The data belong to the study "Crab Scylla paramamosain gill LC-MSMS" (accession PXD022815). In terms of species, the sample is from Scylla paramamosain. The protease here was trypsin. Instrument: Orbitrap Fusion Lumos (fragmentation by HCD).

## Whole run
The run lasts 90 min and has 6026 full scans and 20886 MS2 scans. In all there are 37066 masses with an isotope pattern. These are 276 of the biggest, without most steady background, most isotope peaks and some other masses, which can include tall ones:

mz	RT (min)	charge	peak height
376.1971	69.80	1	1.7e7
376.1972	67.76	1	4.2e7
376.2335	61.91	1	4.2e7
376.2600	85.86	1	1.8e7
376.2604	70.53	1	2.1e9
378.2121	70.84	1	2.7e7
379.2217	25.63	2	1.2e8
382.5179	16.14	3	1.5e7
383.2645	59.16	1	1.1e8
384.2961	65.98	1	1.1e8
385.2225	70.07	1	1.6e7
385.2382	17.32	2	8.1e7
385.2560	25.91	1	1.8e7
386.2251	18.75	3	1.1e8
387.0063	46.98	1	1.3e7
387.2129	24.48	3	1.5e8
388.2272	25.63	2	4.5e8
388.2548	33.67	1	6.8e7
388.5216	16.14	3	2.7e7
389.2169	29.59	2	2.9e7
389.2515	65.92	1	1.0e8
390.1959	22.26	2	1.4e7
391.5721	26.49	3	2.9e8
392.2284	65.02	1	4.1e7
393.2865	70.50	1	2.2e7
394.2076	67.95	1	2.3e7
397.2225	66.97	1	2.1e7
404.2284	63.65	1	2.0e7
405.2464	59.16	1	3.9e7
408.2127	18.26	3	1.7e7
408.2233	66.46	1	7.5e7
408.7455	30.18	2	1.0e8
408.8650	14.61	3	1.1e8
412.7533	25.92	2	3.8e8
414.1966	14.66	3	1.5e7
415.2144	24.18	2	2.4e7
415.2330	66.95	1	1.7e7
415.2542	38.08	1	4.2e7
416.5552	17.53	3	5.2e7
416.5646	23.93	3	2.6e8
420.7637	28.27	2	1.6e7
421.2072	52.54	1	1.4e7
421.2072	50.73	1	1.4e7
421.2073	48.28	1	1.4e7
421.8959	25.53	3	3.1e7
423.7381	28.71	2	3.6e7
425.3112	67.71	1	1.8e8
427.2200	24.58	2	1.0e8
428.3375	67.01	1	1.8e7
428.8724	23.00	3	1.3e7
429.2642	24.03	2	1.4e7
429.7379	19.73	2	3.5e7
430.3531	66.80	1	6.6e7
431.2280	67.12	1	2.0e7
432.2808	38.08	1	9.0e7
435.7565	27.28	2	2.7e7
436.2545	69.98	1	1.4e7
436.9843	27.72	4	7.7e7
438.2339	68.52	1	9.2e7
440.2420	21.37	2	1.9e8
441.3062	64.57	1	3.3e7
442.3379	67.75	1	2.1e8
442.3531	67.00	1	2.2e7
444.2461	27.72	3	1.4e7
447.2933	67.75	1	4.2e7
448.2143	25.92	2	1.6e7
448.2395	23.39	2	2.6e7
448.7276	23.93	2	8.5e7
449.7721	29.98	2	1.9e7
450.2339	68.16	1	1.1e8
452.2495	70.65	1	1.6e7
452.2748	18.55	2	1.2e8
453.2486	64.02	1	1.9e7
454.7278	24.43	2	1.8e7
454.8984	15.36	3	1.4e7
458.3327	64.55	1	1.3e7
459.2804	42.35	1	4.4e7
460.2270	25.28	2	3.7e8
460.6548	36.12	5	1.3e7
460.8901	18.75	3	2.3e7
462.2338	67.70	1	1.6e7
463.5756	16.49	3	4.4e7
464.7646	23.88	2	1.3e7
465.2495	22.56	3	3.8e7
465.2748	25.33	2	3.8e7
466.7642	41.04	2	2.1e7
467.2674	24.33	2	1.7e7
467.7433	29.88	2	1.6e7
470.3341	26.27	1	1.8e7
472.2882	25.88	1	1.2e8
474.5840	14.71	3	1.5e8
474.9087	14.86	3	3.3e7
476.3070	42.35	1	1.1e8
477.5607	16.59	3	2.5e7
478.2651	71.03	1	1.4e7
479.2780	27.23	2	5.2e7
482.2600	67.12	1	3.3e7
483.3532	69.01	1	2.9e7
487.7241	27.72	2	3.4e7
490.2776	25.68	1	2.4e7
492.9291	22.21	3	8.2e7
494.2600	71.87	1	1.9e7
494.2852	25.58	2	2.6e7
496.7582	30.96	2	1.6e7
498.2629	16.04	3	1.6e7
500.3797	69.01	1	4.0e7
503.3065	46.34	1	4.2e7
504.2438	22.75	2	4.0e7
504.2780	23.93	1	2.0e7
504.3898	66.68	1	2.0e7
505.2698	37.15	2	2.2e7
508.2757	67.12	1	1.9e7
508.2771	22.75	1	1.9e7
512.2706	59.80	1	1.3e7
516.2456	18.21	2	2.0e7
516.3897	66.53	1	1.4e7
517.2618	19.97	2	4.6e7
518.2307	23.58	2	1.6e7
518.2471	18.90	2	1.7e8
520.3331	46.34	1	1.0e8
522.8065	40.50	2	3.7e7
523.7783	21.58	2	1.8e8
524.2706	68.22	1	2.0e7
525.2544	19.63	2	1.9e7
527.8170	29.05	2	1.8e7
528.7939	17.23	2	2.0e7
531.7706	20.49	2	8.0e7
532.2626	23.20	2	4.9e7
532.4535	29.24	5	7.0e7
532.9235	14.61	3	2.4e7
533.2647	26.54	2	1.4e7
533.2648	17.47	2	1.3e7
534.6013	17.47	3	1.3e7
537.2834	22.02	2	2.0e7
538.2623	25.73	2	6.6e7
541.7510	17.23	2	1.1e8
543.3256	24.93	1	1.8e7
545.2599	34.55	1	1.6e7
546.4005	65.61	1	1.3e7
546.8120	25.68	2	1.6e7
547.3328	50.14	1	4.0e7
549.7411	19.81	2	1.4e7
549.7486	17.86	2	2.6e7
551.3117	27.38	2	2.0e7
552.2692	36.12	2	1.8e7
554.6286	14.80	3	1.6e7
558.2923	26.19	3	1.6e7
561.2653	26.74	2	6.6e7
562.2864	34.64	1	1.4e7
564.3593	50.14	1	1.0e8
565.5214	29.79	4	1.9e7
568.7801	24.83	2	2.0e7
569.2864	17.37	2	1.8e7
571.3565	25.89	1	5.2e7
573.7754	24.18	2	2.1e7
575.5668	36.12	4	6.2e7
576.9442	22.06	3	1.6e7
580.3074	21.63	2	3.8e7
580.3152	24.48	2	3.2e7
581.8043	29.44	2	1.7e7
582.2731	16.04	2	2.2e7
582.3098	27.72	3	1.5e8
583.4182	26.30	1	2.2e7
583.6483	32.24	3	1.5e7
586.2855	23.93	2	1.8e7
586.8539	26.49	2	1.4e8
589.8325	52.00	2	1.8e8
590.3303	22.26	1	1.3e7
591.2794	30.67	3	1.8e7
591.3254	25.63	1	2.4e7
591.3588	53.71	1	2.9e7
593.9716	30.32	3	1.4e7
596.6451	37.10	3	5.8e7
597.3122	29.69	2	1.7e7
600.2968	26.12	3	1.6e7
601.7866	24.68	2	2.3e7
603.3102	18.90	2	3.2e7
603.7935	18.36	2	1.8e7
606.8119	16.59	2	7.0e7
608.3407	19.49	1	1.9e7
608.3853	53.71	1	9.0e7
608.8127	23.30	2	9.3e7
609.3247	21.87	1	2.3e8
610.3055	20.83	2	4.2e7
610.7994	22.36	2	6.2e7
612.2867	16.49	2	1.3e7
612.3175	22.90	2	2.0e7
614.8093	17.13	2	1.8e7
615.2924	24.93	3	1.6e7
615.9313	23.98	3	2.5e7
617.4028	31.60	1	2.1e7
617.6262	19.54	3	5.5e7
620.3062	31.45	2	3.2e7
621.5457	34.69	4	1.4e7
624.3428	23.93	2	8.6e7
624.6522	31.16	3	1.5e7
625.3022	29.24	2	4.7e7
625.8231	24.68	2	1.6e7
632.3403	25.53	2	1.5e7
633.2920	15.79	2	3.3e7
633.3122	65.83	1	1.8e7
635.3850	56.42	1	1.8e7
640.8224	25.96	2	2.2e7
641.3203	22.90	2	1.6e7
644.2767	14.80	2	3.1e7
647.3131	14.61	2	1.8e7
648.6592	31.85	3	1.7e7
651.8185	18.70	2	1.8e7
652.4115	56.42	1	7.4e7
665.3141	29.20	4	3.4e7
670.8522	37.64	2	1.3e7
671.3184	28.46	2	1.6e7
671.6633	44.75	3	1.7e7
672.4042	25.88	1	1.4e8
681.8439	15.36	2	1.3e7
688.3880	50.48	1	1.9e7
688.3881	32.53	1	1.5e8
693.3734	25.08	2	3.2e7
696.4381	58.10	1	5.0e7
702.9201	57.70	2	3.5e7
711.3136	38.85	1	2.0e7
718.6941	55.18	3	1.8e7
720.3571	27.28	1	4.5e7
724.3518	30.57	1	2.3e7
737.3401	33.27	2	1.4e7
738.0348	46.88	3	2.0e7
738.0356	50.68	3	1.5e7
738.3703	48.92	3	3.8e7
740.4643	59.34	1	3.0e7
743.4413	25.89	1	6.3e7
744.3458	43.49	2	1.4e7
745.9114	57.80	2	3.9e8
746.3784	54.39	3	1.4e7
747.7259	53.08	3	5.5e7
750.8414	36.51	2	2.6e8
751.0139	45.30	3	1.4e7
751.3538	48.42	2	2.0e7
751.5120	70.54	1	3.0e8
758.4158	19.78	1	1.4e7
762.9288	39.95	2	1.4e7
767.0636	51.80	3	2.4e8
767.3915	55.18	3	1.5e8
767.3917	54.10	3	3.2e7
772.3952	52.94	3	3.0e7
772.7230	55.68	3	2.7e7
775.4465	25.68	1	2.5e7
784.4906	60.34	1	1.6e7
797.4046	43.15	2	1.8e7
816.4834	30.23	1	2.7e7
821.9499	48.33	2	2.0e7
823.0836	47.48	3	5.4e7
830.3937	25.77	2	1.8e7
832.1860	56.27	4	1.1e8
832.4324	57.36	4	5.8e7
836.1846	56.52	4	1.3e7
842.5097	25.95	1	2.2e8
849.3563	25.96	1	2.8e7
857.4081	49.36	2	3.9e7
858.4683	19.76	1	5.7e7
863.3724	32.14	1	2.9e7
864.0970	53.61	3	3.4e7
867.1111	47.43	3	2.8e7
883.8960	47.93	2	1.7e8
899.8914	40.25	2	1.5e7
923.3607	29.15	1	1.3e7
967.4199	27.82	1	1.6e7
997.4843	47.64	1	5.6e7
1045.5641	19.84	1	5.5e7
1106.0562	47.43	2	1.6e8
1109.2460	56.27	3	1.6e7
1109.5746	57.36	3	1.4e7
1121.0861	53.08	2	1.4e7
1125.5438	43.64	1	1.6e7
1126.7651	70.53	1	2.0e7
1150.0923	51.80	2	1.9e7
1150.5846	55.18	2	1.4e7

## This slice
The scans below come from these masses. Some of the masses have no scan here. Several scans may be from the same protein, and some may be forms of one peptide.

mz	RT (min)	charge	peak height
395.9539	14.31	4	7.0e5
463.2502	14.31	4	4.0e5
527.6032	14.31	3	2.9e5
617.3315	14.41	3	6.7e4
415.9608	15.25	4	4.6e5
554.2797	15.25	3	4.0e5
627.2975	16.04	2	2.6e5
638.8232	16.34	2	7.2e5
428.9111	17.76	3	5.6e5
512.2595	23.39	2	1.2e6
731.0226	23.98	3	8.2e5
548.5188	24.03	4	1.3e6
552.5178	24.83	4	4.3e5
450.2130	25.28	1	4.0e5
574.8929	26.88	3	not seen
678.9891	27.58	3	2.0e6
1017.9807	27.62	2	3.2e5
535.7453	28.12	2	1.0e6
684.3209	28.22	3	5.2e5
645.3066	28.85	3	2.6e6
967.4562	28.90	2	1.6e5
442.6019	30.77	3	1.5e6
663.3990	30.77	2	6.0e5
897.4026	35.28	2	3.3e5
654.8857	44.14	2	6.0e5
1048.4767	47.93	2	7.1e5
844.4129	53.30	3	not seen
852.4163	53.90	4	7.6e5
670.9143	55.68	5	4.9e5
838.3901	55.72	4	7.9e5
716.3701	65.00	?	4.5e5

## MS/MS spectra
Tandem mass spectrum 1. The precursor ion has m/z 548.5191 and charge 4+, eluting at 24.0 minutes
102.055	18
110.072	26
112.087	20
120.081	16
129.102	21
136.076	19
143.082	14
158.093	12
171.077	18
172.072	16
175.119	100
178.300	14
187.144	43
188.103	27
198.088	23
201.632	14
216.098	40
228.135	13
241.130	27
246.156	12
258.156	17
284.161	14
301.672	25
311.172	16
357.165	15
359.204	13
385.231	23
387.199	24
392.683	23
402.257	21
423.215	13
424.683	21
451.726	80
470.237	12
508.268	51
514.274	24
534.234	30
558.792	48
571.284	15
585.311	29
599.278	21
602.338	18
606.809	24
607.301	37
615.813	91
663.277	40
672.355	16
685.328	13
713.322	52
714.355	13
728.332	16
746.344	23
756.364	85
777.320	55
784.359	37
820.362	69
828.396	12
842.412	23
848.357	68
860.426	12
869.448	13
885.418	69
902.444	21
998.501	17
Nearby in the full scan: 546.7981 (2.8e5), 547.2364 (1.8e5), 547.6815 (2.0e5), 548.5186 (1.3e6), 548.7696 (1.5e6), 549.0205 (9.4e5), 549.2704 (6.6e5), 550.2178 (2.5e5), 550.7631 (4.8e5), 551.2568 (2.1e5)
What it could be:
  TREM[Oxidation]ENALNTLGNEAEARR: 0.99
Fragment matches: 175.119 = y_1+ | 615.813 = y_11++ | 451.726 = y_8++ | 820.362 = a_7+ | 885.418 = y_8-NH3+ | 848.357 = b_7+ | 777.320 = b_6+ | 713.322 = b_6-CH4SO+ | 508.268 = y_9++ | 558.792 = y_10++ | 216.098 = int. NT | 663.277 = b_5+ | 607.301 = y_11-NH3++ | 784.359 = b_7-CH4SO+ | 534.234 = b_4+ | 585.311 = y_5-NH3+ | 241.130 = b_2-NH3+ | 188.103 = int. NT-CO | 301.672 = y_5++ | 514.274 = y_4-NH3+ | 606.809 = y_11-H2O++ | 387.199 = b_3+ | 385.231 = y_3-NH3+ | 198.088 = int. NT-H2O | 902.444 = y_8+ | 599.278 = b_5-CH4SO+ | 424.683 = b_7++ | 402.257 = y_3+ | 112.087 = R-NH3 immonium | 102.055 = E immonium | 602.338 = y_5+ | 258.156 = b_2+ | 998.501 = y_9-NH3+ | 672.355 = y_12++ | 172.072 = int. GN | 201.632 = y_3++ | 359.204 = a_3+ | 228.135 = int. LN | 423.215 = y_7++ | 714.355 = y_6-NH3+ | 828.396 = y_7-NH3+ | 470.237 = b_4-CH4SO+ | 158.093 = y_1-NH3+

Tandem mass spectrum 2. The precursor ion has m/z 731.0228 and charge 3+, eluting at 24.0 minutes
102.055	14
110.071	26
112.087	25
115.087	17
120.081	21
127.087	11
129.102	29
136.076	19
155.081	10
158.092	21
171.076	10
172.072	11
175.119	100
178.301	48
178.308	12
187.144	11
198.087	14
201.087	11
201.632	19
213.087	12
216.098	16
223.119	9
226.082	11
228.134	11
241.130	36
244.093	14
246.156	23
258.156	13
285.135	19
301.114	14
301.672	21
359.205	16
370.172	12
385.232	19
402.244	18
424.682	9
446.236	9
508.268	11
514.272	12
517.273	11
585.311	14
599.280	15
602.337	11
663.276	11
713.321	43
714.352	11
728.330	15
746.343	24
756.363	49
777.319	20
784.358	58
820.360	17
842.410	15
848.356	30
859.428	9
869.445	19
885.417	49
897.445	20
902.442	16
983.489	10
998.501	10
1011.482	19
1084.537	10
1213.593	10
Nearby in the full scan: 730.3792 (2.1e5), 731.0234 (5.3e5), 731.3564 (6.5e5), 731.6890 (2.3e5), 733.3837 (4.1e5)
Same neutral mass as scan 1, at another charge and at about the same time. Recurring here: that scan's b_7+, b_7++, y_1+, y_3++, y_5+, y_5++, y_8+ and y_9++.
What it could be:
  TREM[Oxidation]ENALNTLGNEAEARR: 0.99
Fragment matches: 175.119 = y_1+ | 784.358 = b_7-CH4SO+ | 885.417 = y_8-NH3+ | 713.321 = b_6-CH4SO+ | 241.130 = b_2-NH3+ | 848.356 = b_7+ | 112.087 = R-NH3 immonium | 158.092 = y_1-NH3+ | 301.672 = y_5++ | 777.319 = b_6+ | 897.445 = b_8-CH4SO+ | 1011.482 = b_9-CH4SO+ | 385.232 = y_3-NH3+ | 201.632 = y_3++ | 820.360 = a_7+ | 359.205 = a_3+ | 902.442 = y_8+ | 599.280 = b_5-CH4SO+ | 102.055 = E immonium | 301.114 = int. GNE | 585.311 = y_5-NH3+ | 258.156 = b_2+ | 514.272 = y_4-NH3+ | 370.172 = b_3-NH3+ | 602.337 = y_5+ | 663.276 = b_5+ | 714.352 = y_6-NH3+ | 508.268 = y_9++ | 998.501 = y_9-NH3+ | 1213.593 = y_11-NH3+ | 424.682 = b_7++

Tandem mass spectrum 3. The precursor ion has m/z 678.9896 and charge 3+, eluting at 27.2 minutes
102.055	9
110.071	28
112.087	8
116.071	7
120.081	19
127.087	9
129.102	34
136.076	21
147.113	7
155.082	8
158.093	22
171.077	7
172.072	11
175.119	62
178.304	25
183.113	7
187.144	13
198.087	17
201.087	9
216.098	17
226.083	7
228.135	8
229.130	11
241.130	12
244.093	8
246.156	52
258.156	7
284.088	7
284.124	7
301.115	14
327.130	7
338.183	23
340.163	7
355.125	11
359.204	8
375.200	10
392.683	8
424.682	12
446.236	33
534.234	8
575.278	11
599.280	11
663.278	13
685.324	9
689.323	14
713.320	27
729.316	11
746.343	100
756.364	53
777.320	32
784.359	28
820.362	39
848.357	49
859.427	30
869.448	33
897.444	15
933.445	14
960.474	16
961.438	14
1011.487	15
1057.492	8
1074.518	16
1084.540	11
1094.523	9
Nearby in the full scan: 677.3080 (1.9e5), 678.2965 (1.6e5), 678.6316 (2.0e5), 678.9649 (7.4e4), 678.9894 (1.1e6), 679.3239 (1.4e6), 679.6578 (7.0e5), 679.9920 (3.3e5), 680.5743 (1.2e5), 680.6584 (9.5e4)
Compared with scan 2, the neutral mass is about 156.10 Da lighter. The peaks in common include that scan's b_2+, b_5+, b_6+, b_7+, b_7++ and y_1+. Moved by the same mass: scan 2's y_5+ to 446.236 (y_4+ here), y_8+ to 746.343 (y_7+ here).
What it could be:
  TREM[Oxidation]ENALNTLGNEAEAR: 0.99
Fragment matches: 746.343 = y_7+ | 175.119 = y_1+ | 246.156 = y_2+ | 848.357 = b_7+ | 820.362 = a_7+ | 446.236 = y_4+ | 777.320 = b_6+ | 859.427 = y_8+ | 784.359 = b_7-CH4SO+ | 713.320 = b_6-CH4SO+ | 158.093 = y_1-NH3+ | 216.098 = int. NT | 198.087 = int. NT-H2O | 1074.518 = y_10+ | 960.474 = y_9+ | 897.444 = b_8-CH4SO+ | 1011.487 = b_9-CH4SO+ | 933.445 = a_8+ | 689.323 = y_6+ | 301.115 = int. GNE | 961.438 = b_8+ | 663.278 = b_5+ | 424.682 = b_7++ | 241.130 = b_2-NH3+ | 172.072 = int. GN | 229.130 = y_2-NH3+ | 729.316 = y_7-NH3+ | 599.280 = b_5-CH4SO+ | 575.278 = y_5+ | 375.200 = y_3+ | 102.055 = E immonium | 201.087 = int. EA | 244.093 = int. EN | 359.204 = a_3+ | 534.234 = b_4+ | 228.135 = int. LN | 112.087 = R-NH3 immonium | 226.083 = int. EN-H2O | 258.156 = b_2+

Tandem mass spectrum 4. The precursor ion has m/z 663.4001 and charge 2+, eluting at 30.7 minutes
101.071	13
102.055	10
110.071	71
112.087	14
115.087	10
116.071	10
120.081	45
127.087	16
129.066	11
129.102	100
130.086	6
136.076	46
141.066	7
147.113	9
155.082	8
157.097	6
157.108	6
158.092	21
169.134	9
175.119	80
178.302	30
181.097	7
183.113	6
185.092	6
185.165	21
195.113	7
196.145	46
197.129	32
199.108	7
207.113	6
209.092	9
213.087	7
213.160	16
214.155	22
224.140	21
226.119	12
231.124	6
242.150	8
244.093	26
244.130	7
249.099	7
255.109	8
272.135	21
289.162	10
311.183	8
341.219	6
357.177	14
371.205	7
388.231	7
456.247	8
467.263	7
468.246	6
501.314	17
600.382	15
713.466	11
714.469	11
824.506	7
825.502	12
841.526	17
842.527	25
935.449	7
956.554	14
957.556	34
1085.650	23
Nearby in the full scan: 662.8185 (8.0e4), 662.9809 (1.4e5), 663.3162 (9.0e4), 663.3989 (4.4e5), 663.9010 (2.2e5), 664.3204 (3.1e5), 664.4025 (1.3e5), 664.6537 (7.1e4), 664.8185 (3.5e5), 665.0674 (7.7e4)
What it could be:
  QLKDQLVLVNR: 0.99
Fragment matches: 175.119 = y_1+ | 214.155 = a_2+ | 158.092 = y_1-NH3+ | 224.140 = b_2-H2O+ | 272.135 = y_2-NH3+ | 841.526 = y_7+ | 501.314 = y_4+ | 600.382 = y_5+ | 357.177 = int. DQL | 956.554 = y_8+ | 112.087 = R-NH3 immonium | 101.071 = a_1+ | 713.466 = y_6+ | 289.162 = y_2+ | 242.150 = b_2+ | 456.247 = int. DQLV | 824.506 = y_7-NH3+ | 467.263 = b_4-H2O+ | 371.205 = y_3-NH3+ | 388.231 = y_3+ | 157.108 = y_1-H2O+ | 468.246 = b_4-NH3+ | 341.219 = int. QLV

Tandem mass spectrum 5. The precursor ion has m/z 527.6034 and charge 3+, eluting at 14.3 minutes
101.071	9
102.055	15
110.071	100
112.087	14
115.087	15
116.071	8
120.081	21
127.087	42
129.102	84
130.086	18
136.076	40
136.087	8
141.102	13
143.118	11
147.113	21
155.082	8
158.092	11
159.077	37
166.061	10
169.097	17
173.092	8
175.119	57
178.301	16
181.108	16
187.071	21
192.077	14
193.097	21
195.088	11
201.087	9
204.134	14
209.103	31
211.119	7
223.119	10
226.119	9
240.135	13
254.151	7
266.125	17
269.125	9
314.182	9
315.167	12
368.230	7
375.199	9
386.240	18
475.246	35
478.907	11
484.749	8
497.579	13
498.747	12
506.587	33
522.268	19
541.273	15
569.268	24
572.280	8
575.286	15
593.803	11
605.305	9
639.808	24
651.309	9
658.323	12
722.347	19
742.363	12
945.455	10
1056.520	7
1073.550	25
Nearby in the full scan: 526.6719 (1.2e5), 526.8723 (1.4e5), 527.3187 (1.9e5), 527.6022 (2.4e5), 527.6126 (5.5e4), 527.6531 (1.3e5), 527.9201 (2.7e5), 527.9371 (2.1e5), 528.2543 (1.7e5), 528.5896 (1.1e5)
What it could be:
  DAIAHGYIRDHQGK: 0.90
Fragment matches: 110.071 = H immonium | 129.102 = y_1-H2O+ | 136.076 = Y immonium | 159.077 = a_2+ | 1073.550 = y_9+ | 187.071 = b_2+ | 147.113 = y_1+ | 130.086 = y_1-NH3+ | 266.125 = int. AHG | 112.087 = R-NH3 immonium | 204.134 = y_2+ | 315.167 = y_3-NH3+ | 101.071 = Q immonium | 314.182 = y_3-H2O+ | 1056.520 = y_9-NH3+

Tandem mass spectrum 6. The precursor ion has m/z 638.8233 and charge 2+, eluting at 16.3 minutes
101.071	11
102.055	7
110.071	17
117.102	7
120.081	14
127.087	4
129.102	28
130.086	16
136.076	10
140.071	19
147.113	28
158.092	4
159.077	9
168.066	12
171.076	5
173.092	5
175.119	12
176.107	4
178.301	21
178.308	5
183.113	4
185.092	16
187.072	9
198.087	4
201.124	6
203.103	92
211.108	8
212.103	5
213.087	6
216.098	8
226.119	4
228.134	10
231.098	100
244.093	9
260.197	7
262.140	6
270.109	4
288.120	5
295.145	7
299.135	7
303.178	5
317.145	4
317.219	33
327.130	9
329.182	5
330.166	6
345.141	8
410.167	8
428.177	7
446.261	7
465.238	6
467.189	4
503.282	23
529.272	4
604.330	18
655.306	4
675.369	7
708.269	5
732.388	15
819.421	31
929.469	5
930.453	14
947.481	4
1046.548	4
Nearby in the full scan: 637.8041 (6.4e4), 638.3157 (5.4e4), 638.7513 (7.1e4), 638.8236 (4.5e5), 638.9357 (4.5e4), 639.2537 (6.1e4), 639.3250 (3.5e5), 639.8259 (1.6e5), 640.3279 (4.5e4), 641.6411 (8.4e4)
What it could be:
  TEEAK[Carbamyl]KAEEAK: 0.35
Fragment matches: 231.098 = b_2+ | 203.103 = a_2+ | 147.113 = y_1+ | 129.102 = y_1-H2O+ | 130.086 = y_1-NH3+ | 930.453 = b_8+ | 102.055 = E immonium | 675.369 = y_6+ | 201.124 = y_2-NH3+ | 213.087 = b_2-H2O+ | 330.166 = y_3-NH3+ | 329.182 = y_3-H2O+ | 1046.548 = y_9+

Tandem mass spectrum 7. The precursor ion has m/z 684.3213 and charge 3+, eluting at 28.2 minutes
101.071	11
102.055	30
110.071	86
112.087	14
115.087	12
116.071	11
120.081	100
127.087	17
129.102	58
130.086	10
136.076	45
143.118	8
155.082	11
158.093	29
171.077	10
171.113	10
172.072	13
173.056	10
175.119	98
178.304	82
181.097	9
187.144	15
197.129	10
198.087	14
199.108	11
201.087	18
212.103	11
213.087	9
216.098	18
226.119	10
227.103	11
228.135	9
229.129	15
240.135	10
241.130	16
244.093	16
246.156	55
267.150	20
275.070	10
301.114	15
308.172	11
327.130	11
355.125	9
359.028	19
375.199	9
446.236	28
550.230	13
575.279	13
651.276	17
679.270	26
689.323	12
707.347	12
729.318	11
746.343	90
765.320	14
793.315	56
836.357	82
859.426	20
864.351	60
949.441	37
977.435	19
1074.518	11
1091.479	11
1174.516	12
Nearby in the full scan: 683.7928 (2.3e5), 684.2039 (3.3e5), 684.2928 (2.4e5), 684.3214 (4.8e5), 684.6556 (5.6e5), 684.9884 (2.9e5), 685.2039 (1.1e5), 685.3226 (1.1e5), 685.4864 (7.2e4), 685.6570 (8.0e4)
Against scan 3, the neutral mass is about 16.00 Da heavier. Shared peaks include scan 3's y_2+, y_3+, y_4+, y_5+, y_6+, y_7+, y_8+ and y_10+. Moved by the same mass: that scan's b_4+ to 550.230, b_5+ to 679.270, b_6+ to 793.315, b_7+ to 864.351, b_8+ to 977.435.
What it could be:
  TREM[Dioxidation]ENALNTLGNEAEAR: 0.85
Fragment matches: 175.119 = y_1+ | 746.343 = y_7+ | 836.357 = a_7+ | 864.351 = b_7+ | 793.315 = b_6+ | 246.156 = y_2+ | 949.441 = a_8+ | 102.055 = E immonium | 158.093 = y_1-NH3+ | 446.236 = y_4+ | 679.270 = b_5+ | 859.426 = y_8+ | 977.435 = b_8+ | 651.276 = a_5+ | 241.130 = b_2-NH3+ | 229.129 = y_2-NH3+ | 301.114 = int. GNE | 765.320 = a_6+ | 112.087 = R-NH3 immonium | 575.279 = y_5+ | 550.230 = b_4+ | 689.323 = y_6+ | 1174.516 = b_10-H2O+ | 1074.518 = y_10+ | 1091.479 = b_9+ | 729.318 = y_7-NH3+ | 375.199 = y_3+

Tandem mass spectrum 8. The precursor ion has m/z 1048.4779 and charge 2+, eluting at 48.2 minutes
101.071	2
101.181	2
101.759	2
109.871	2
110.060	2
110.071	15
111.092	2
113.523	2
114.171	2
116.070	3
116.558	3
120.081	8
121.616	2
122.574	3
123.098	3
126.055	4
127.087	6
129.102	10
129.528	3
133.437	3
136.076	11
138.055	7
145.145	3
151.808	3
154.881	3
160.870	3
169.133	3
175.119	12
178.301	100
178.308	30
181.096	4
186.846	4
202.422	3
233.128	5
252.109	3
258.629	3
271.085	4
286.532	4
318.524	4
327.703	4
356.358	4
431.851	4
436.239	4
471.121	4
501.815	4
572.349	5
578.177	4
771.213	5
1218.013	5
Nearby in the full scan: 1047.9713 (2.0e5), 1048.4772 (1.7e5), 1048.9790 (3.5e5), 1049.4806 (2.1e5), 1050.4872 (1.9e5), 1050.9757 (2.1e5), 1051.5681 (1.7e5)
What it could be: unknown

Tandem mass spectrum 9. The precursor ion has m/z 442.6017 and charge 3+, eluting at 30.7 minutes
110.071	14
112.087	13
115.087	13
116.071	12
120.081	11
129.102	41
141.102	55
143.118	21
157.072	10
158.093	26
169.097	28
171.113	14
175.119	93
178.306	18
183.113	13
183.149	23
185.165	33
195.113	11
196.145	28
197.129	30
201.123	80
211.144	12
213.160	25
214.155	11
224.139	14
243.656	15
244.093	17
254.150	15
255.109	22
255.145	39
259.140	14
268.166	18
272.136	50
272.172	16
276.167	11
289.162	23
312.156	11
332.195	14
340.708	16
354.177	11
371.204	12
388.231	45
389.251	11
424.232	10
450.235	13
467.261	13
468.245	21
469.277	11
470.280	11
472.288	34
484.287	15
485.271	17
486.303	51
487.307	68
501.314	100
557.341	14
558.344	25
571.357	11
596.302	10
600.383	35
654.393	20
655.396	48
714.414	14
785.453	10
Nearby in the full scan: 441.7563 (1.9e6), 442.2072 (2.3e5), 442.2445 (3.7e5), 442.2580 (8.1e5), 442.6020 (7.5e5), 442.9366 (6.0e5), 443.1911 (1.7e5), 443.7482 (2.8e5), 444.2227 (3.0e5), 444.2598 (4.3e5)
Same neutral mass as scan 4, at another charge and at about the same time. Shared peaks include that scan's y_1+, y_2+, y_3+, y_4+ and y_5+.
What it could be:
  QLKDQLVLVNR: 0.99
Fragment matches: 501.314 = y_4+ | 175.119 = y_1+ | 272.136 = y_2-NH3+ | 388.231 = y_3+ | 600.383 = y_5+ | 158.093 = y_1-NH3+ | 289.162 = y_2+ | 468.245 = b_4-NH3+ | 485.271 = b_4+ | 484.287 = y_4-NH3+ | 224.139 = b_2-H2O+ | 467.261 = b_4-H2O+ | 112.087 = R-NH3 immonium | 371.204 = y_3-NH3+ | 214.155 = a_2+ | 596.302 = b_5-NH3+

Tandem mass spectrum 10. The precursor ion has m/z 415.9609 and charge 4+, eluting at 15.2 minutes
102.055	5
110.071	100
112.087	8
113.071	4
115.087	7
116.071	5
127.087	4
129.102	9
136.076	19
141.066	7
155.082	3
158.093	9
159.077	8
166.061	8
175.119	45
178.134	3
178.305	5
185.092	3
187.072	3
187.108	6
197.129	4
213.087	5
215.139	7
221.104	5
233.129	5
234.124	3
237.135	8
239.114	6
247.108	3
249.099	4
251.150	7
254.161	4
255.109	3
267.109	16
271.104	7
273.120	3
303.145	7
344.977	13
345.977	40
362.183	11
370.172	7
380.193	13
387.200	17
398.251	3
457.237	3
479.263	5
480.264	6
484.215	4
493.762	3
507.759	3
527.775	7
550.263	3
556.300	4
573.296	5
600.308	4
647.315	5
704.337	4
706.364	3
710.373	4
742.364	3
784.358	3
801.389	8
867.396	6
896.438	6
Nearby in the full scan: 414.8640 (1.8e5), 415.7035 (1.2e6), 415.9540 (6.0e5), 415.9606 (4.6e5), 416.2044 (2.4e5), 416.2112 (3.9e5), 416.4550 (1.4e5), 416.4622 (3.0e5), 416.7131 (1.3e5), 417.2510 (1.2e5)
What it could be:
  TGEYRPRPGPYPDR: 0.99
Fragment matches: 175.119 = y_1+ | 136.076 = Y immonium | 387.200 = y_3+ | 158.093 = y_1-NH3+ | 801.389 = y_7+ | 159.077 = b_2+ | 112.087 = R-NH3 immonium | 141.066 = b_2-H2O+ | 527.775 = y_9++ | 370.172 = y_3-NH3+ | 102.055 = E immonium | 647.315 = y_5+ | 704.337 = b_6+ | 507.759 = b_9++ | 550.263 = y_4+ | 273.120 = y_2-NH3+ | 784.358 = y_7-NH3+

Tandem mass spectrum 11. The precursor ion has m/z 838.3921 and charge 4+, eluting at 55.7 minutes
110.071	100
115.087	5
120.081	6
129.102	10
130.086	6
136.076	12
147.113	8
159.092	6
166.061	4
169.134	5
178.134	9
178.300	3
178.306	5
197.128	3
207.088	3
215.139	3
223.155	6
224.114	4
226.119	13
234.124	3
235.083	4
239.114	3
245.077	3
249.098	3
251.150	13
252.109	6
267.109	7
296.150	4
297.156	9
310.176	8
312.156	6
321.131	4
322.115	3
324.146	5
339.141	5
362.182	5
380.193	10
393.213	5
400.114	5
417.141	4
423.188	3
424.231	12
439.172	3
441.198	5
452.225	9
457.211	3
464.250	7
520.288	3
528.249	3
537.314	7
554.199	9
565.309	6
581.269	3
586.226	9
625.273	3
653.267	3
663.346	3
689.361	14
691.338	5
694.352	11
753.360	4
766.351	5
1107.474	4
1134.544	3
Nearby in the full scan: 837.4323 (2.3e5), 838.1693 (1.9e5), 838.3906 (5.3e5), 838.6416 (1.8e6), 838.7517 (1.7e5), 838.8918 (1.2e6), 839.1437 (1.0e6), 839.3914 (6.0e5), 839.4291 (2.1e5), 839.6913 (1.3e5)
What it could be:
  LSNHLEPVDELHWDDVIHEGFDPQAM[Oxidation]YK: 0.90
Fragment matches: 110.071 = H immonium | 689.361 = y_6-CH4SO+ | 226.119 = int. PQ | 251.150 = int. HL | 424.231 = a_4+ | 136.076 = Y immonium | 694.352 = b_6+ | 380.193 = int. HLE | 129.102 = y_1-H2O+ | 297.156 = b_3-H2O+ | 452.225 = b_4+ | 554.199 = int. HWDD | 310.176 = y_2+ | 147.113 = y_1+ | 267.109 = int. HE | 464.250 = y_4-CH4SO+ | 537.314 = a_5+ | 312.156 = int. PVD | 223.155 = int. HL-CO | 252.109 = int. NH | 565.309 = b_5+ | 120.081 = F immonium | 159.092 = W immonium | 130.086 = y_1-NH3+ | 441.198 = int. EPVD | 393.213 = y_3-CH4SO+ | 362.182 = int. HLE-H2O | 339.141 = int. SNH | 691.338 = int. PVDELH | 169.134 = int. PV-CO | 324.146 = int. HW | 753.360 = y_6+ | 224.114 = int. NH-CO | 417.141 = int. WDD | 296.150 = int. HW-CO | 321.131 = int. SNH-H2O | 239.114 = int. HE-CO | 245.077 = int. DE | 528.249 = y_4+ | 1134.544 = b_10+ | 457.211 = y_3+ | 249.098 = int. HE-H2O | 197.128 = int. PV | 439.172 = int. HWD

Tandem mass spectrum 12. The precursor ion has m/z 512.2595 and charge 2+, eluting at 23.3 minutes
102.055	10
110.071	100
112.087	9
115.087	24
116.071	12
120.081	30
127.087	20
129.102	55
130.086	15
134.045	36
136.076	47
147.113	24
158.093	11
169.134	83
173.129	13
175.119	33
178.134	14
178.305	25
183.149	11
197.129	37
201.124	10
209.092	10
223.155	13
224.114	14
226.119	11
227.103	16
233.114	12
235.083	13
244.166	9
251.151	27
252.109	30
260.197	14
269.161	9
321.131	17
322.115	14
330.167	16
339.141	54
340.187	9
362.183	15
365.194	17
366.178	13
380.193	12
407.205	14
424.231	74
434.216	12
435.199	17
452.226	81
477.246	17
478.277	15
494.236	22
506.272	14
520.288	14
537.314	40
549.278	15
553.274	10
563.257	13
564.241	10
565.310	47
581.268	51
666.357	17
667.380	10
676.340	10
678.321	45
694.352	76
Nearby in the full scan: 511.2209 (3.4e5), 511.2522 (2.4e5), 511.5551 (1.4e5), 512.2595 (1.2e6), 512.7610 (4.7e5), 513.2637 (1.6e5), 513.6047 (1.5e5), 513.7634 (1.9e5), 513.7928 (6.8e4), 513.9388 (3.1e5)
Relative to scan 11, this peptide measures about 2327.03 Da lighter. The peaks in common include scan 11's b_4+, b_5+ and b_6+.
What it could be:
  LSNHLEPVD: 0.99
Fragment matches: 110.071 = H immonium | 452.226 = b_4+ | 694.352 = b_6+ | 424.231 = a_4+ | 339.141 = int. SNH | 565.310 = b_5+ | 537.314 = a_5+ | 134.045 = y_1+ | 494.236 = int. NHLE | 321.131 = int. SNH-H2O | 435.199 = b_4-NH3+ | 477.246 = int. HLEP | 666.357 = a_6+ | 365.194 = int. NHL | 330.167 = y_3+ | 362.183 = int. HLE-H2O | 173.129 = a_2+ | 434.216 = b_4-H2O+ | 233.114 = y_2+ | 380.193 = int. HLE | 102.055 = E immonium | 676.340 = b_6-H2O+ | 201.124 = b_2+ | 340.187 = int. LEP

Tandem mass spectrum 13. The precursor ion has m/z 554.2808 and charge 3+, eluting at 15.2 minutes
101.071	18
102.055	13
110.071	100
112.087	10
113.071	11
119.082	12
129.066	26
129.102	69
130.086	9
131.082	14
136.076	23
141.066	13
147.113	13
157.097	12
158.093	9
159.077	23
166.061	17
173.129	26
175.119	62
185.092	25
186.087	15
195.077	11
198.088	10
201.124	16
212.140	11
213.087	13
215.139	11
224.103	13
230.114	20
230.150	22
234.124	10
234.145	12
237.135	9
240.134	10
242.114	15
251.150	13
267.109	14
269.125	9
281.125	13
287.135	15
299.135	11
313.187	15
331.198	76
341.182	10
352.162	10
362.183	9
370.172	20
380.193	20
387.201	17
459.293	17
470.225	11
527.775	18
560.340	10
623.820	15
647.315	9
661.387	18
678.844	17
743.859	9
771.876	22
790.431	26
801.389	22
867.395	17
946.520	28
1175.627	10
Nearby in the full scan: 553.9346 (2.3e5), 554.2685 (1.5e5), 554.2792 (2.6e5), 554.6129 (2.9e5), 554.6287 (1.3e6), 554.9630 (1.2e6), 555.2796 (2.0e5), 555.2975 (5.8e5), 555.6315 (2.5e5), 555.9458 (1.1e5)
The same neutral mass as scan 10, at another charge and at about the same time. Shared peaks include that scan's b_2+, y_1+, y_3+, y_5+, y_7+ and y_9++.
What it could be:
  TGEYRPRPGPYPDR: 0.90
Fragment matches: 175.119 = y_1+ | 136.076 = Y immonium | 159.077 = b_2+ | 801.389 = y_7+ | 771.876 = y_13-NH3++ | 370.172 = y_3-NH3+ | 527.775 = y_9++ | 387.201 = y_3+ | 678.844 = y_11-NH3++ | 131.082 = a_2+ | 102.055 = E immonium | 141.066 = b_2-H2O+ | 112.087 = R-NH3 immonium | 743.859 = b_13++ | 647.315 = y_5+ | 158.093 = y_1-NH3+

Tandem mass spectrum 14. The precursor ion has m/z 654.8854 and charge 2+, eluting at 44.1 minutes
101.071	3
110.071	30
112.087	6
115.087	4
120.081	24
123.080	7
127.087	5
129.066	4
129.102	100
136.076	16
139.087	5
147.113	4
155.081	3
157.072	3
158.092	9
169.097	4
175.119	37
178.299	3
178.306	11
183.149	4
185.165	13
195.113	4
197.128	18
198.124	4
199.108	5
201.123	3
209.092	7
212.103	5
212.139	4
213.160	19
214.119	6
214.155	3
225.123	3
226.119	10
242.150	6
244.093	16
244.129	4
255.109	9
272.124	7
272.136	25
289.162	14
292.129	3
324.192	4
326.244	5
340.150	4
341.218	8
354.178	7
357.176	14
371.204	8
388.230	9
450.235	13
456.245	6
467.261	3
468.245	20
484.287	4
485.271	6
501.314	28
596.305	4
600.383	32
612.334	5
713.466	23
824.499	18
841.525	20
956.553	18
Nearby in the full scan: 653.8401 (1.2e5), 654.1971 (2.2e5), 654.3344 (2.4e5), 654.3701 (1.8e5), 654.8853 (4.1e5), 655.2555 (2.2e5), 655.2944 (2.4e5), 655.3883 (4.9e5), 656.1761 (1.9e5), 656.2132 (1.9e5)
Relative to scan 9, the neutral mass is about 17.03 Da lighter. The peaks in common include that scan's y_1+, y_2+, y_3+, y_4+ and y_5+. Moved by the same mass: scan 9's b_4+ to 468.245.
What it could be:
  [Gln->pyro-Glu]-QLKDQLVLVNR: 0.99
Fragment matches: 175.119 = y_1+ | 600.383 = y_5+ | 501.314 = y_4+ | 272.136 = y_2-NH3+ | 713.466 = y_6+ | 841.525 = y_7+ | 468.245 = b_4+ | 213.160 = int. LV | 956.553 = y_8+ | 824.499 = y_7-NH3+ | 197.128 = a_2+ | 244.093 = int. DQ | 357.176 = int. DQL | 289.162 = y_2+ | 185.165 = int. LV-CO | 450.235 = b_4-H2O+ | 388.230 = y_3+ | 158.092 = y_1-NH3+ | 341.218 = int. QLV | 371.204 = y_3-NH3+ | 242.150 = int. QL | 485.271 = int. LKDQ | 112.087 = R-NH3 immonium | 456.245 = int. DQLV | 214.119 = int. VN | 326.244 = int. LVL | 484.287 = y_4-NH3+ | 244.129 = int. KD | 596.305 = b_5+ | 214.155 = int. QL-CO | 101.071 = Q immonium | 225.123 = b_2+

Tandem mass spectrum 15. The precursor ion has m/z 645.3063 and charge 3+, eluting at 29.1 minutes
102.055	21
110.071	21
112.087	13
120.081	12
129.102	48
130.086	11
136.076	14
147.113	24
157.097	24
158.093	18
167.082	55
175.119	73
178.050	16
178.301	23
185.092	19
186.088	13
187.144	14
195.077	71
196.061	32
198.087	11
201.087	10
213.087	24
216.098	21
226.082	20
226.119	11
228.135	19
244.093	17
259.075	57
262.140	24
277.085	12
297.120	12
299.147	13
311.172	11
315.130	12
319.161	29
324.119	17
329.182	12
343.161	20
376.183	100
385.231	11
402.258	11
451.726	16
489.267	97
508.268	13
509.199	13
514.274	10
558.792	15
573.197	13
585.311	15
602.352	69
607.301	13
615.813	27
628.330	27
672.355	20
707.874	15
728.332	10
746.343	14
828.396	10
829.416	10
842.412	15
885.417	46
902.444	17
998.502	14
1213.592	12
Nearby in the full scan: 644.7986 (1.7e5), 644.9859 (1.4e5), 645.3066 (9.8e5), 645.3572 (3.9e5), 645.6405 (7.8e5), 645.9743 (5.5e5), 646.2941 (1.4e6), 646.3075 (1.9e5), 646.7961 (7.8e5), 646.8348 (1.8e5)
Against scan 2, the neutral mass is about 257.15 Da lighter. The peaks in common include that scan's y_1+, y_8+ and y_9++.
What it could be:
  EM[Oxidation]ENALNTLGNEAEARR: 0.99
Fragment matches: 175.119 = y_1+ | 259.075 = b_2-H2O+ | 885.417 = y_8-NH3+ | 615.813 = y_11++ | 213.087 = b_2-CH4SO+ | 102.055 = a_1+ | 672.355 = y_12++ | 158.093 = y_1-NH3+ | 902.444 = y_8+ | 451.726 = y_8++ | 707.874 = y_13++ | 558.792 = y_10++ | 585.311 = y_5-NH3+ | 998.502 = y_9-NH3+ | 508.268 = y_9++ | 607.301 = y_11-NH3++ | 112.087 = R-NH3 immonium | 573.197 = b_5-H2O+ | 315.130 = int. ENA | 277.085 = b_2+ | 297.120 = int. ENA-H2O | 1213.592 = y_11-NH3+ | 329.182 = int. LNT | 385.231 = y_3-NH3+ | 402.258 = y_3+ | 311.172 = int. LNT-H2O | 514.274 = y_4-NH3+ | 828.396 = y_7-NH3+ | 829.416 = y_15++

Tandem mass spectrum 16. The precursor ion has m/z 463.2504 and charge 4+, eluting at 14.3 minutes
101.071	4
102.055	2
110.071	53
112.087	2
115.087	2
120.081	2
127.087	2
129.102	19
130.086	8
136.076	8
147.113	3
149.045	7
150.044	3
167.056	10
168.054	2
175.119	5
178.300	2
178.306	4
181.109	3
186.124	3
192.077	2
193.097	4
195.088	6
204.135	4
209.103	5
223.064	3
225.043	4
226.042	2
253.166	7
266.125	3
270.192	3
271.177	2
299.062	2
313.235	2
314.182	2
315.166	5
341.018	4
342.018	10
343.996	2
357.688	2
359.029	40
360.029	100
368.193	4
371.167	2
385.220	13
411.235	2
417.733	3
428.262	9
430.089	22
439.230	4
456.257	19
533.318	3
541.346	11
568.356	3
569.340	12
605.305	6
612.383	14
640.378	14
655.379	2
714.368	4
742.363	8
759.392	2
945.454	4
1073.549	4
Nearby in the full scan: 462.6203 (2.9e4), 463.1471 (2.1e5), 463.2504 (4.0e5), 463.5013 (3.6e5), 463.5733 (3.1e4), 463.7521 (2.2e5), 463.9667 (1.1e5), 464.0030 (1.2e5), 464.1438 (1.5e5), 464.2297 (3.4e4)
Against scan 5, the neutral mass is about 269.18 Da heavier. Shared peaks include that scan's y_1+, y_2+ and y_9+. Shifted by that mass: that scan's b_2+ to 456.257 (b_4+ here).
What it could be:
  IRDAIAHGYIRDHQGK: 0.99
Fragment matches: 110.071 = H immonium | 456.257 = b_4+ | 129.102 = y_1-H2O+ | 612.383 = a_6+ | 640.378 = b_6+ | 385.220 = b_3+ | 569.340 = b_5+ | 541.346 = a_5+ | 428.262 = a_4+ | 136.076 = Y immonium | 130.086 = y_1-NH3+ | 253.166 = b_2-NH3+ | 315.166 = y_3-NH3+ | 439.230 = b_4-NH3+ | 204.135 = y_2+ | 368.193 = b_3-NH3+ | 101.071 = Q immonium | 1073.549 = y_9+ | 147.113 = y_1+ | 266.125 = int. AHG | 417.733 = b_8++ | 270.192 = b_2+ | 186.124 = y_2-H2O+ | 127.087 = b_2-NH3++ | 314.182 = y_3-H2O+ | 112.087 = R-NH3 immonium

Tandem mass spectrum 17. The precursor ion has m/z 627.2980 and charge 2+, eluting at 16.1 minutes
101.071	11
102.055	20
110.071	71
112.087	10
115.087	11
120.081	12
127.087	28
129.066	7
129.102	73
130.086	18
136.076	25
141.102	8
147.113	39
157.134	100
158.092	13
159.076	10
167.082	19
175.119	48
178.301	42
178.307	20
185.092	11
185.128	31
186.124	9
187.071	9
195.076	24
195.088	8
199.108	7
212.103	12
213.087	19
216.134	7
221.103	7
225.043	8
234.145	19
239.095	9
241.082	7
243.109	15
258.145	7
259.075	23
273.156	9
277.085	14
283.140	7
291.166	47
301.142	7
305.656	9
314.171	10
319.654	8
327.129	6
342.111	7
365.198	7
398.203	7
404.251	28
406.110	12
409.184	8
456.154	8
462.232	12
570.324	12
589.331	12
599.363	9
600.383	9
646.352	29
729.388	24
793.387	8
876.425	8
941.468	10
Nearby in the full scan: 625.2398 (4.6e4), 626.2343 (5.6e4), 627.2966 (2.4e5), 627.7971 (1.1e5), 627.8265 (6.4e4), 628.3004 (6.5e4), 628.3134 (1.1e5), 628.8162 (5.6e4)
What it could be:
  AIEM[Oxidation]M[Oxidation]GGQLGSK: 0.99
Fragment matches: 157.134 = a_2+ | 129.102 = y_1-H2O+ | 291.166 = y_3+ | 147.113 = y_1+ | 185.128 = b_2+ | 646.352 = y_7+ | 404.251 = y_4+ | 729.388 = y_8-CH4SO+ | 102.055 = E immonium | 234.145 = y_2+ | 130.086 = y_1-NH3+ | 243.109 = int. GGQ | 589.331 = y_6+ | 101.071 = Q immonium | 314.171 = b_3+ | 273.156 = y_3-H2O+ | 876.425 = y_9-CH4SO+ | 793.387 = y_8+ | 216.134 = y_2-H2O+ | 258.145 = int. LGS

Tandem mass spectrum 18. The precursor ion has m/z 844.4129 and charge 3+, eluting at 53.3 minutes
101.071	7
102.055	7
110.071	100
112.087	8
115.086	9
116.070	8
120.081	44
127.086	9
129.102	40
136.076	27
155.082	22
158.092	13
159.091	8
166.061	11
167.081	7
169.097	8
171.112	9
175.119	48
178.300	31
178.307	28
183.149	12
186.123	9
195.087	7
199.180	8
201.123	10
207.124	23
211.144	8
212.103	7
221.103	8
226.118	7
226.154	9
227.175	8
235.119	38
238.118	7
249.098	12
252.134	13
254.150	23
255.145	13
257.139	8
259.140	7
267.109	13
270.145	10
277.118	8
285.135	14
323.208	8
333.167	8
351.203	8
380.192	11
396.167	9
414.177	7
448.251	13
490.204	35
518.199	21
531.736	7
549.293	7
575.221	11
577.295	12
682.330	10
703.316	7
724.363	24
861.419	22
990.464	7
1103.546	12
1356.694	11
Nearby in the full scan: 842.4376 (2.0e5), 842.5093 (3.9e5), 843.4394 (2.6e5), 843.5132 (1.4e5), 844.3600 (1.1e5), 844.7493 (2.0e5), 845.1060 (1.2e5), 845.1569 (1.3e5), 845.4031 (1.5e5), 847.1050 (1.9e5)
What it could be:
  [Gln->pyro-Glu]-QGDPHGKFDLPPGVLEHFETATR: 0.99
Fragment matches: 110.071 = H immonium | 175.119 = y_1+ | 120.081 = F immonium | 490.204 = a_5+ | 724.363 = y_6+ | 254.150 = int. PGV | 861.419 = y_7+ | 518.199 = b_5+ | 252.134 = int. PPG | 448.251 = y_4+ | 158.092 = y_1-NH3+ | 577.295 = y_5+ | 1103.546 = y_9+ | 380.192 = int. LEH | 1356.694 = y_12+ | 575.221 = b_6+ | 682.330 = int. PHGKFD | 396.167 = int. EHF-H2O | 351.203 = int. PPGV | 112.087 = R-NH3 immonium | 101.071 = Q immonium | 259.140 = y_2-NH3+ | 414.177 = int. EHF | 102.055 = E immonium | 703.316 = b_7+ | 990.464 = y_8+

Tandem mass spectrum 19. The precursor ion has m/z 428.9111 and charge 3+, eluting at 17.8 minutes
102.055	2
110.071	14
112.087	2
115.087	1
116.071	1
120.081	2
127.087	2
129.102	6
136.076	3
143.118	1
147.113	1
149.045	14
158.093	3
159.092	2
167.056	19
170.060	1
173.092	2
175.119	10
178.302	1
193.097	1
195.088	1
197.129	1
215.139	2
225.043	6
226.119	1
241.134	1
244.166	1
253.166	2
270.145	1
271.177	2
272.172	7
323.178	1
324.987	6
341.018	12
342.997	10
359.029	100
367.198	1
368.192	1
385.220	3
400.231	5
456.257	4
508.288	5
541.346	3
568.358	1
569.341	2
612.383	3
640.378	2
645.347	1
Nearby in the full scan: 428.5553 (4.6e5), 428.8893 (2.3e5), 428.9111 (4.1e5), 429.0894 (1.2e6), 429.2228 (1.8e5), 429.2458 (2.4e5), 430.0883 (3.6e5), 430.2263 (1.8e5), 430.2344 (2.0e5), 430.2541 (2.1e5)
Relative to scan 16, the neutral mass is about 565.26 Da lighter. Recurring here: scan 16's b_3+, b_4+, b_5+ and b_6+. Shifted by that mass: that scan's y_9+ to 508.288 (y_4+ here).
What it could be:
  IRDAIAHGYIR: 0.99
Fragment matches: 110.071 = H immonium | 175.119 = y_1+ | 508.288 = y_4+ | 456.257 = b_4+ | 612.383 = a_6+ | 541.346 = a_5+ | 385.220 = b_3+ | 158.093 = y_1-NH3+ | 136.076 = Y immonium | 640.378 = b_6+ | 569.341 = b_5+ | 127.087 = b_2-NH3++ | 271.177 = y_2-NH3+ | 253.166 = b_2-NH3+ | 112.087 = R-NH3 immonium | 645.347 = y_5+ | 323.178 = y_5++ | 368.192 = b_3-NH3+

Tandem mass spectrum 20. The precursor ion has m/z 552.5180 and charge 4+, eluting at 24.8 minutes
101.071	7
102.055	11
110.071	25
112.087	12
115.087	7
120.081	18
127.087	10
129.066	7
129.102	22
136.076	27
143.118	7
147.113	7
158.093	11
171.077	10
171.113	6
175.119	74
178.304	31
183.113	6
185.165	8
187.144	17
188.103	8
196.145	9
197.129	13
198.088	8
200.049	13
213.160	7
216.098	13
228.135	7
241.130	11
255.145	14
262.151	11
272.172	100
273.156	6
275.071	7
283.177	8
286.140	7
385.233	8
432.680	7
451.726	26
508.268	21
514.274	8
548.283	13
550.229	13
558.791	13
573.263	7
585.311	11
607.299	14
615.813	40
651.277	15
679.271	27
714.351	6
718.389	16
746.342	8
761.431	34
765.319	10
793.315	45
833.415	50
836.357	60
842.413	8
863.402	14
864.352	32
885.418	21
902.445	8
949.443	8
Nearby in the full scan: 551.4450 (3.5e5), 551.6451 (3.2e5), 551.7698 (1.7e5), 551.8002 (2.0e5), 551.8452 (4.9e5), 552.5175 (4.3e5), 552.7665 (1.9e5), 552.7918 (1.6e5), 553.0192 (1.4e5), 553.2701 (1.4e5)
Relative to scan 7, this peptide measures about 156.10 Da heavier. Shared peaks include scan 7's b_4+, b_5+, b_6+, b_7+ and y_1+. Moved by the same mass: scan 7's y_7+ to 902.445 (y_8+ here).
What it could be:
  TREM[Dioxidation]ENALNTLGNEAEARR: 0.85
Fragment matches: 175.119 = y_1+ | 836.357 = a_7+ | 793.315 = b_6+ | 615.813 = y_11++ | 864.352 = b_7+ | 679.271 = b_5+ | 451.726 = y_8++ | 885.418 = y_8-NH3+ | 508.268 = y_9++ | 651.277 = a_5+ | 607.299 = y_11-NH3++ | 558.791 = y_10++ | 550.229 = b_4+ | 112.087 = R-NH3 immonium | 102.055 = E immonium | 158.093 = y_1-NH3+ | 241.130 = b_2-NH3+ | 585.311 = y_5-NH3+ | 765.319 = a_6+ | 514.274 = y_4-NH3+ | 385.233 = y_3-NH3+ | 902.445 = y_8+ | 432.680 = b_7++ | 714.351 = y_6-NH3+

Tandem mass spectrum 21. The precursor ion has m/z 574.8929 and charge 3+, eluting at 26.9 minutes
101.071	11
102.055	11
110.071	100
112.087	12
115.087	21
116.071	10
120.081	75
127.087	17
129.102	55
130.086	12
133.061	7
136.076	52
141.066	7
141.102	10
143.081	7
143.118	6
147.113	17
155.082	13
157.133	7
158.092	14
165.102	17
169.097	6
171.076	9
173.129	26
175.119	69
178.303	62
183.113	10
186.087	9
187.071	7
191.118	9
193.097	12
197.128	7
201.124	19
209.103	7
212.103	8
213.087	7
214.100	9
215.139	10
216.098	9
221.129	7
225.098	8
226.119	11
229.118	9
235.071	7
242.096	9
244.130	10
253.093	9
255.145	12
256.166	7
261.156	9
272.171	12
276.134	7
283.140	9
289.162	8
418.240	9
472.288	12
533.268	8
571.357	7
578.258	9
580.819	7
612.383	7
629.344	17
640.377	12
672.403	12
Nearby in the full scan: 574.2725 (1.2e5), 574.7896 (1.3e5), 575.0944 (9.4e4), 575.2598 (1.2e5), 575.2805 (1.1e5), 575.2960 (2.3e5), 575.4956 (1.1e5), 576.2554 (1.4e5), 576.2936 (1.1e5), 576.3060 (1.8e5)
What it could be: no reliable match

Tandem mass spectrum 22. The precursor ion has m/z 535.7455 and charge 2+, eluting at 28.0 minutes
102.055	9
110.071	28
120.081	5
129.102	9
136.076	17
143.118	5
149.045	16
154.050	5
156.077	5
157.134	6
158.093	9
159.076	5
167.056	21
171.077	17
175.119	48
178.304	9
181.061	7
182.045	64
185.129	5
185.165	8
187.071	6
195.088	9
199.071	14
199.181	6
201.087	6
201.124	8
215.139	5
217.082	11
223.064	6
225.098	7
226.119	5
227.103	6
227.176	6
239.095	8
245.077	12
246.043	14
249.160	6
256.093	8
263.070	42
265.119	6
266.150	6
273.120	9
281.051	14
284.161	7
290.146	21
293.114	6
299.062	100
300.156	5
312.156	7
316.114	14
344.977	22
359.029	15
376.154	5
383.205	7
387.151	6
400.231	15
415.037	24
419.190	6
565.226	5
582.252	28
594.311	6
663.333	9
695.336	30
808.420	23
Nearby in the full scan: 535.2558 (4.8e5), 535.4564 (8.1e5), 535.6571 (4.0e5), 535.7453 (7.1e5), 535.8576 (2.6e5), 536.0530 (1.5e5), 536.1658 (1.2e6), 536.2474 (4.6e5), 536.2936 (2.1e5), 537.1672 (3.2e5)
What it could be:
  DM[Oxidation]LLYEDR: 0.99
Fragment matches: 175.119 = y_1+ | 263.070 = b_2+ | 695.336 = y_5+ | 582.252 = y_4+ | 808.420 = y_6+ | 290.146 = y_2+ | 136.076 = Y immonium | 199.071 = b_2-CH4SO+ | 102.055 = E immonium | 158.093 = y_1-NH3+ | 273.120 = y_2-NH3+ | 312.156 = b_3-CH4SO+ | 419.190 = y_3+ | 376.154 = b_3+ | 565.226 = y_4-NH3+

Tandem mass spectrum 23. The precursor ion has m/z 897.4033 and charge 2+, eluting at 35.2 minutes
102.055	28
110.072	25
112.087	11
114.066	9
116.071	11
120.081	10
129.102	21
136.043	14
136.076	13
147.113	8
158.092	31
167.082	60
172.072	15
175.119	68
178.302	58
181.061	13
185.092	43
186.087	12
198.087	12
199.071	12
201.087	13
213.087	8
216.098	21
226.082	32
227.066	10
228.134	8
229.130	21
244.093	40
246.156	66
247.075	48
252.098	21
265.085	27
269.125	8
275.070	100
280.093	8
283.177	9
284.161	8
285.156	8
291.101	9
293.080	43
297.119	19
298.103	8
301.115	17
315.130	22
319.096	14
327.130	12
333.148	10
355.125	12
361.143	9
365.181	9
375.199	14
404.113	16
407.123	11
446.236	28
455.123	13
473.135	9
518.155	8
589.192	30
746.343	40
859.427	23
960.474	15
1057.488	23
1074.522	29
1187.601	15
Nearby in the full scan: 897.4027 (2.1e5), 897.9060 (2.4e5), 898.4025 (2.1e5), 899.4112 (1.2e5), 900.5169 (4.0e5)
Relative to scan 7, the neutral mass is about 257.15 Da lighter. The peaks in common include scan 7's y_1+, y_2+, y_3+, y_4+, y_7+, y_8+ and y_10+. Moved by the same mass: that scan's b_4+ to 293.080 (b_2+ here).
What it could be:
  EM[Dioxidation]ENALNTLGNEAEAR: 0.90
Fragment matches: 275.070 = b_2-H2O+ | 175.119 = y_1+ | 246.156 = y_2+ | 293.080 = b_2+ | 244.093 = int. EN | 746.343 = y_7+ | 226.082 = int. EN-H2O | 158.092 = y_1-NH3+ | 589.192 = b_5-H2O+ | 1074.522 = y_10+ | 102.055 = a_1+ | 446.236 = y_4+ | 265.085 = a_2+ | 859.427 = y_8+ | 1057.488 = y_10-NH3+ | 315.130 = int. ENA | 216.098 = int. NT | 229.130 = y_2-NH3+ | 297.119 = int. ENA-H2O | 301.115 = int. GNE | 404.113 = b_3-H2O+ | 1187.601 = y_11+ | 172.072 = int. GN | 960.474 = y_9+ | 375.199 = y_3+ | 201.087 = int. EA | 198.087 = int. NT-H2O | 186.087 = int. NA | 112.087 = R-NH3 immonium | 407.123 = int. M[Dioxidation]EN | 228.134 = int. LN | 285.156 = int. LGN | 518.155 = b_4-H2O+

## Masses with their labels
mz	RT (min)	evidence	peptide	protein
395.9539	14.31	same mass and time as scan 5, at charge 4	DAIAHGYIRDHQGK	Tyrosinase copper-binding domain-containing protein (A0AAW0T520)
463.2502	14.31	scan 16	IRDAIAHGYIRDHQGK	Tyrosinase copper-binding domain-containing protein (A0AAW0T520)
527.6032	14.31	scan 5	DAIAHGYIRDHQGK	Tyrosinase copper-binding domain-containing protein (A0AAW0T520)
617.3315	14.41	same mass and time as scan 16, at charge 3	IRDAIAHGYIRDHQGK	Tyrosinase copper-binding domain-containing protein (A0AAW0T520)
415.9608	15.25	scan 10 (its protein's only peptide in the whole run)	TGEYRPRPGPYPDR	Collagen IV NC1 domain-containing protein (A0AAW0U336) (rests on one peptide)
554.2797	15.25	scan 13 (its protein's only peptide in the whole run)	TGEYRPRPGPYPDR	Collagen IV NC1 domain-containing protein (A0AAW0U336) (rests on one peptide)
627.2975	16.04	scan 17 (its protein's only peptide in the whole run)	AIEM[Oxidation]M[Oxidation]GGQLGSK	fumarate hydratase (A0AAW0UY81) (rests on one peptide)
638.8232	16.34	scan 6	TEEAK[Carbamyl]KAEEAK (only a guess)	Uncharacterized protein (A0AAW0TVD5), if the peptide is right
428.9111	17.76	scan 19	IRDAIAHGYIR	Tyrosinase copper-binding domain-containing protein (A0AAW0T520)
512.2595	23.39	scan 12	LSNHLEPVD	Tyrosinase copper-binding domain-containing protein (A0AAW0T520)
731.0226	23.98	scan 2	TREM[Oxidation]ENALNTLGNEAEARR	Uncharacterized protein (A0AAW0TVD5)
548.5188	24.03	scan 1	TREM[Oxidation]ENALNTLGNEAEARR	Uncharacterized protein (A0AAW0TVD5)
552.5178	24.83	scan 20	TREM[Dioxidation]ENALNTLGNEAEARR	Uncharacterized protein (A0AAW0TVD5)
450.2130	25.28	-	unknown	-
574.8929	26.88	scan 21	unknown	-
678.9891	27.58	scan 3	TREM[Oxidation]ENALNTLGNEAEAR	Uncharacterized protein (A0AAW0TVD5)
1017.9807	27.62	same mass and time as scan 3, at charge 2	TREM[Oxidation]ENALNTLGNEAEAR	Uncharacterized protein (A0AAW0TVD5)
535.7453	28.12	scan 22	DM[Oxidation]LLYEDR	Tyrosinase copper-binding domain-containing protein (A0AAW0T520)
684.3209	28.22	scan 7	TREM[Dioxidation]ENALNTLGNEAEAR	Uncharacterized protein (A0AAW0TVD5)
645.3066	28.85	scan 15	EM[Oxidation]ENALNTLGNEAEARR	Uncharacterized protein (A0AAW0TVD5)
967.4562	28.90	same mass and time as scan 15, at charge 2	EM[Oxidation]ENALNTLGNEAEARR	Uncharacterized protein (A0AAW0TVD5)
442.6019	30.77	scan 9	QLKDQLVLVNR	Uncharacterized protein (A0AAW0TVD5)
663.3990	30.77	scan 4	QLKDQLVLVNR	Uncharacterized protein (A0AAW0TVD5)
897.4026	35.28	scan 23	EM[Dioxidation]ENALNTLGNEAEAR	Uncharacterized protein (A0AAW0TVD5)
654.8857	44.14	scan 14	[Gln->pyro-Glu]-QLKDQLVLVNR	Uncharacterized protein (A0AAW0TVD5)
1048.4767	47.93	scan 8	unknown	-
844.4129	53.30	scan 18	[Gln->pyro-Glu]-QGDPHGKFDLPPGVLEHFETATR	Tyrosinase copper-binding domain-containing protein (A0AAW0T520)
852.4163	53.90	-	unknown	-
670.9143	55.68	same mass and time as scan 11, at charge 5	LSNHLEPVDELHWDDVIHEGFDPQAM[Oxidation]YK	Tyrosinase copper-binding domain-containing protein (A0AAW0T520)
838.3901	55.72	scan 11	LSNHLEPVDELHWDDVIHEGFDPQAM[Oxidation]YK	Tyrosinase copper-binding domain-containing protein (A0AAW0T520)
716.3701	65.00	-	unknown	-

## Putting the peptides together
- Scans 1, 2, 3, 4, 7, 9, 14, 15, 20 and 23: 5 peptides of Uncharacterized protein (O3P69_017345, A0AAW0TVD5). These scans cover residues 26-36 and 121-139 of its 195 residues. Scan 6 may belong here too.
- Scans 5, 11, 12, 16, 18, 19 and 22: 7 peptides of Tyrosinase copper-binding domain-containing protein (O3P69_015327, A0AAW0T520). These scans cover residues 253-280, 305-328 and 371-393 of its 668 residues.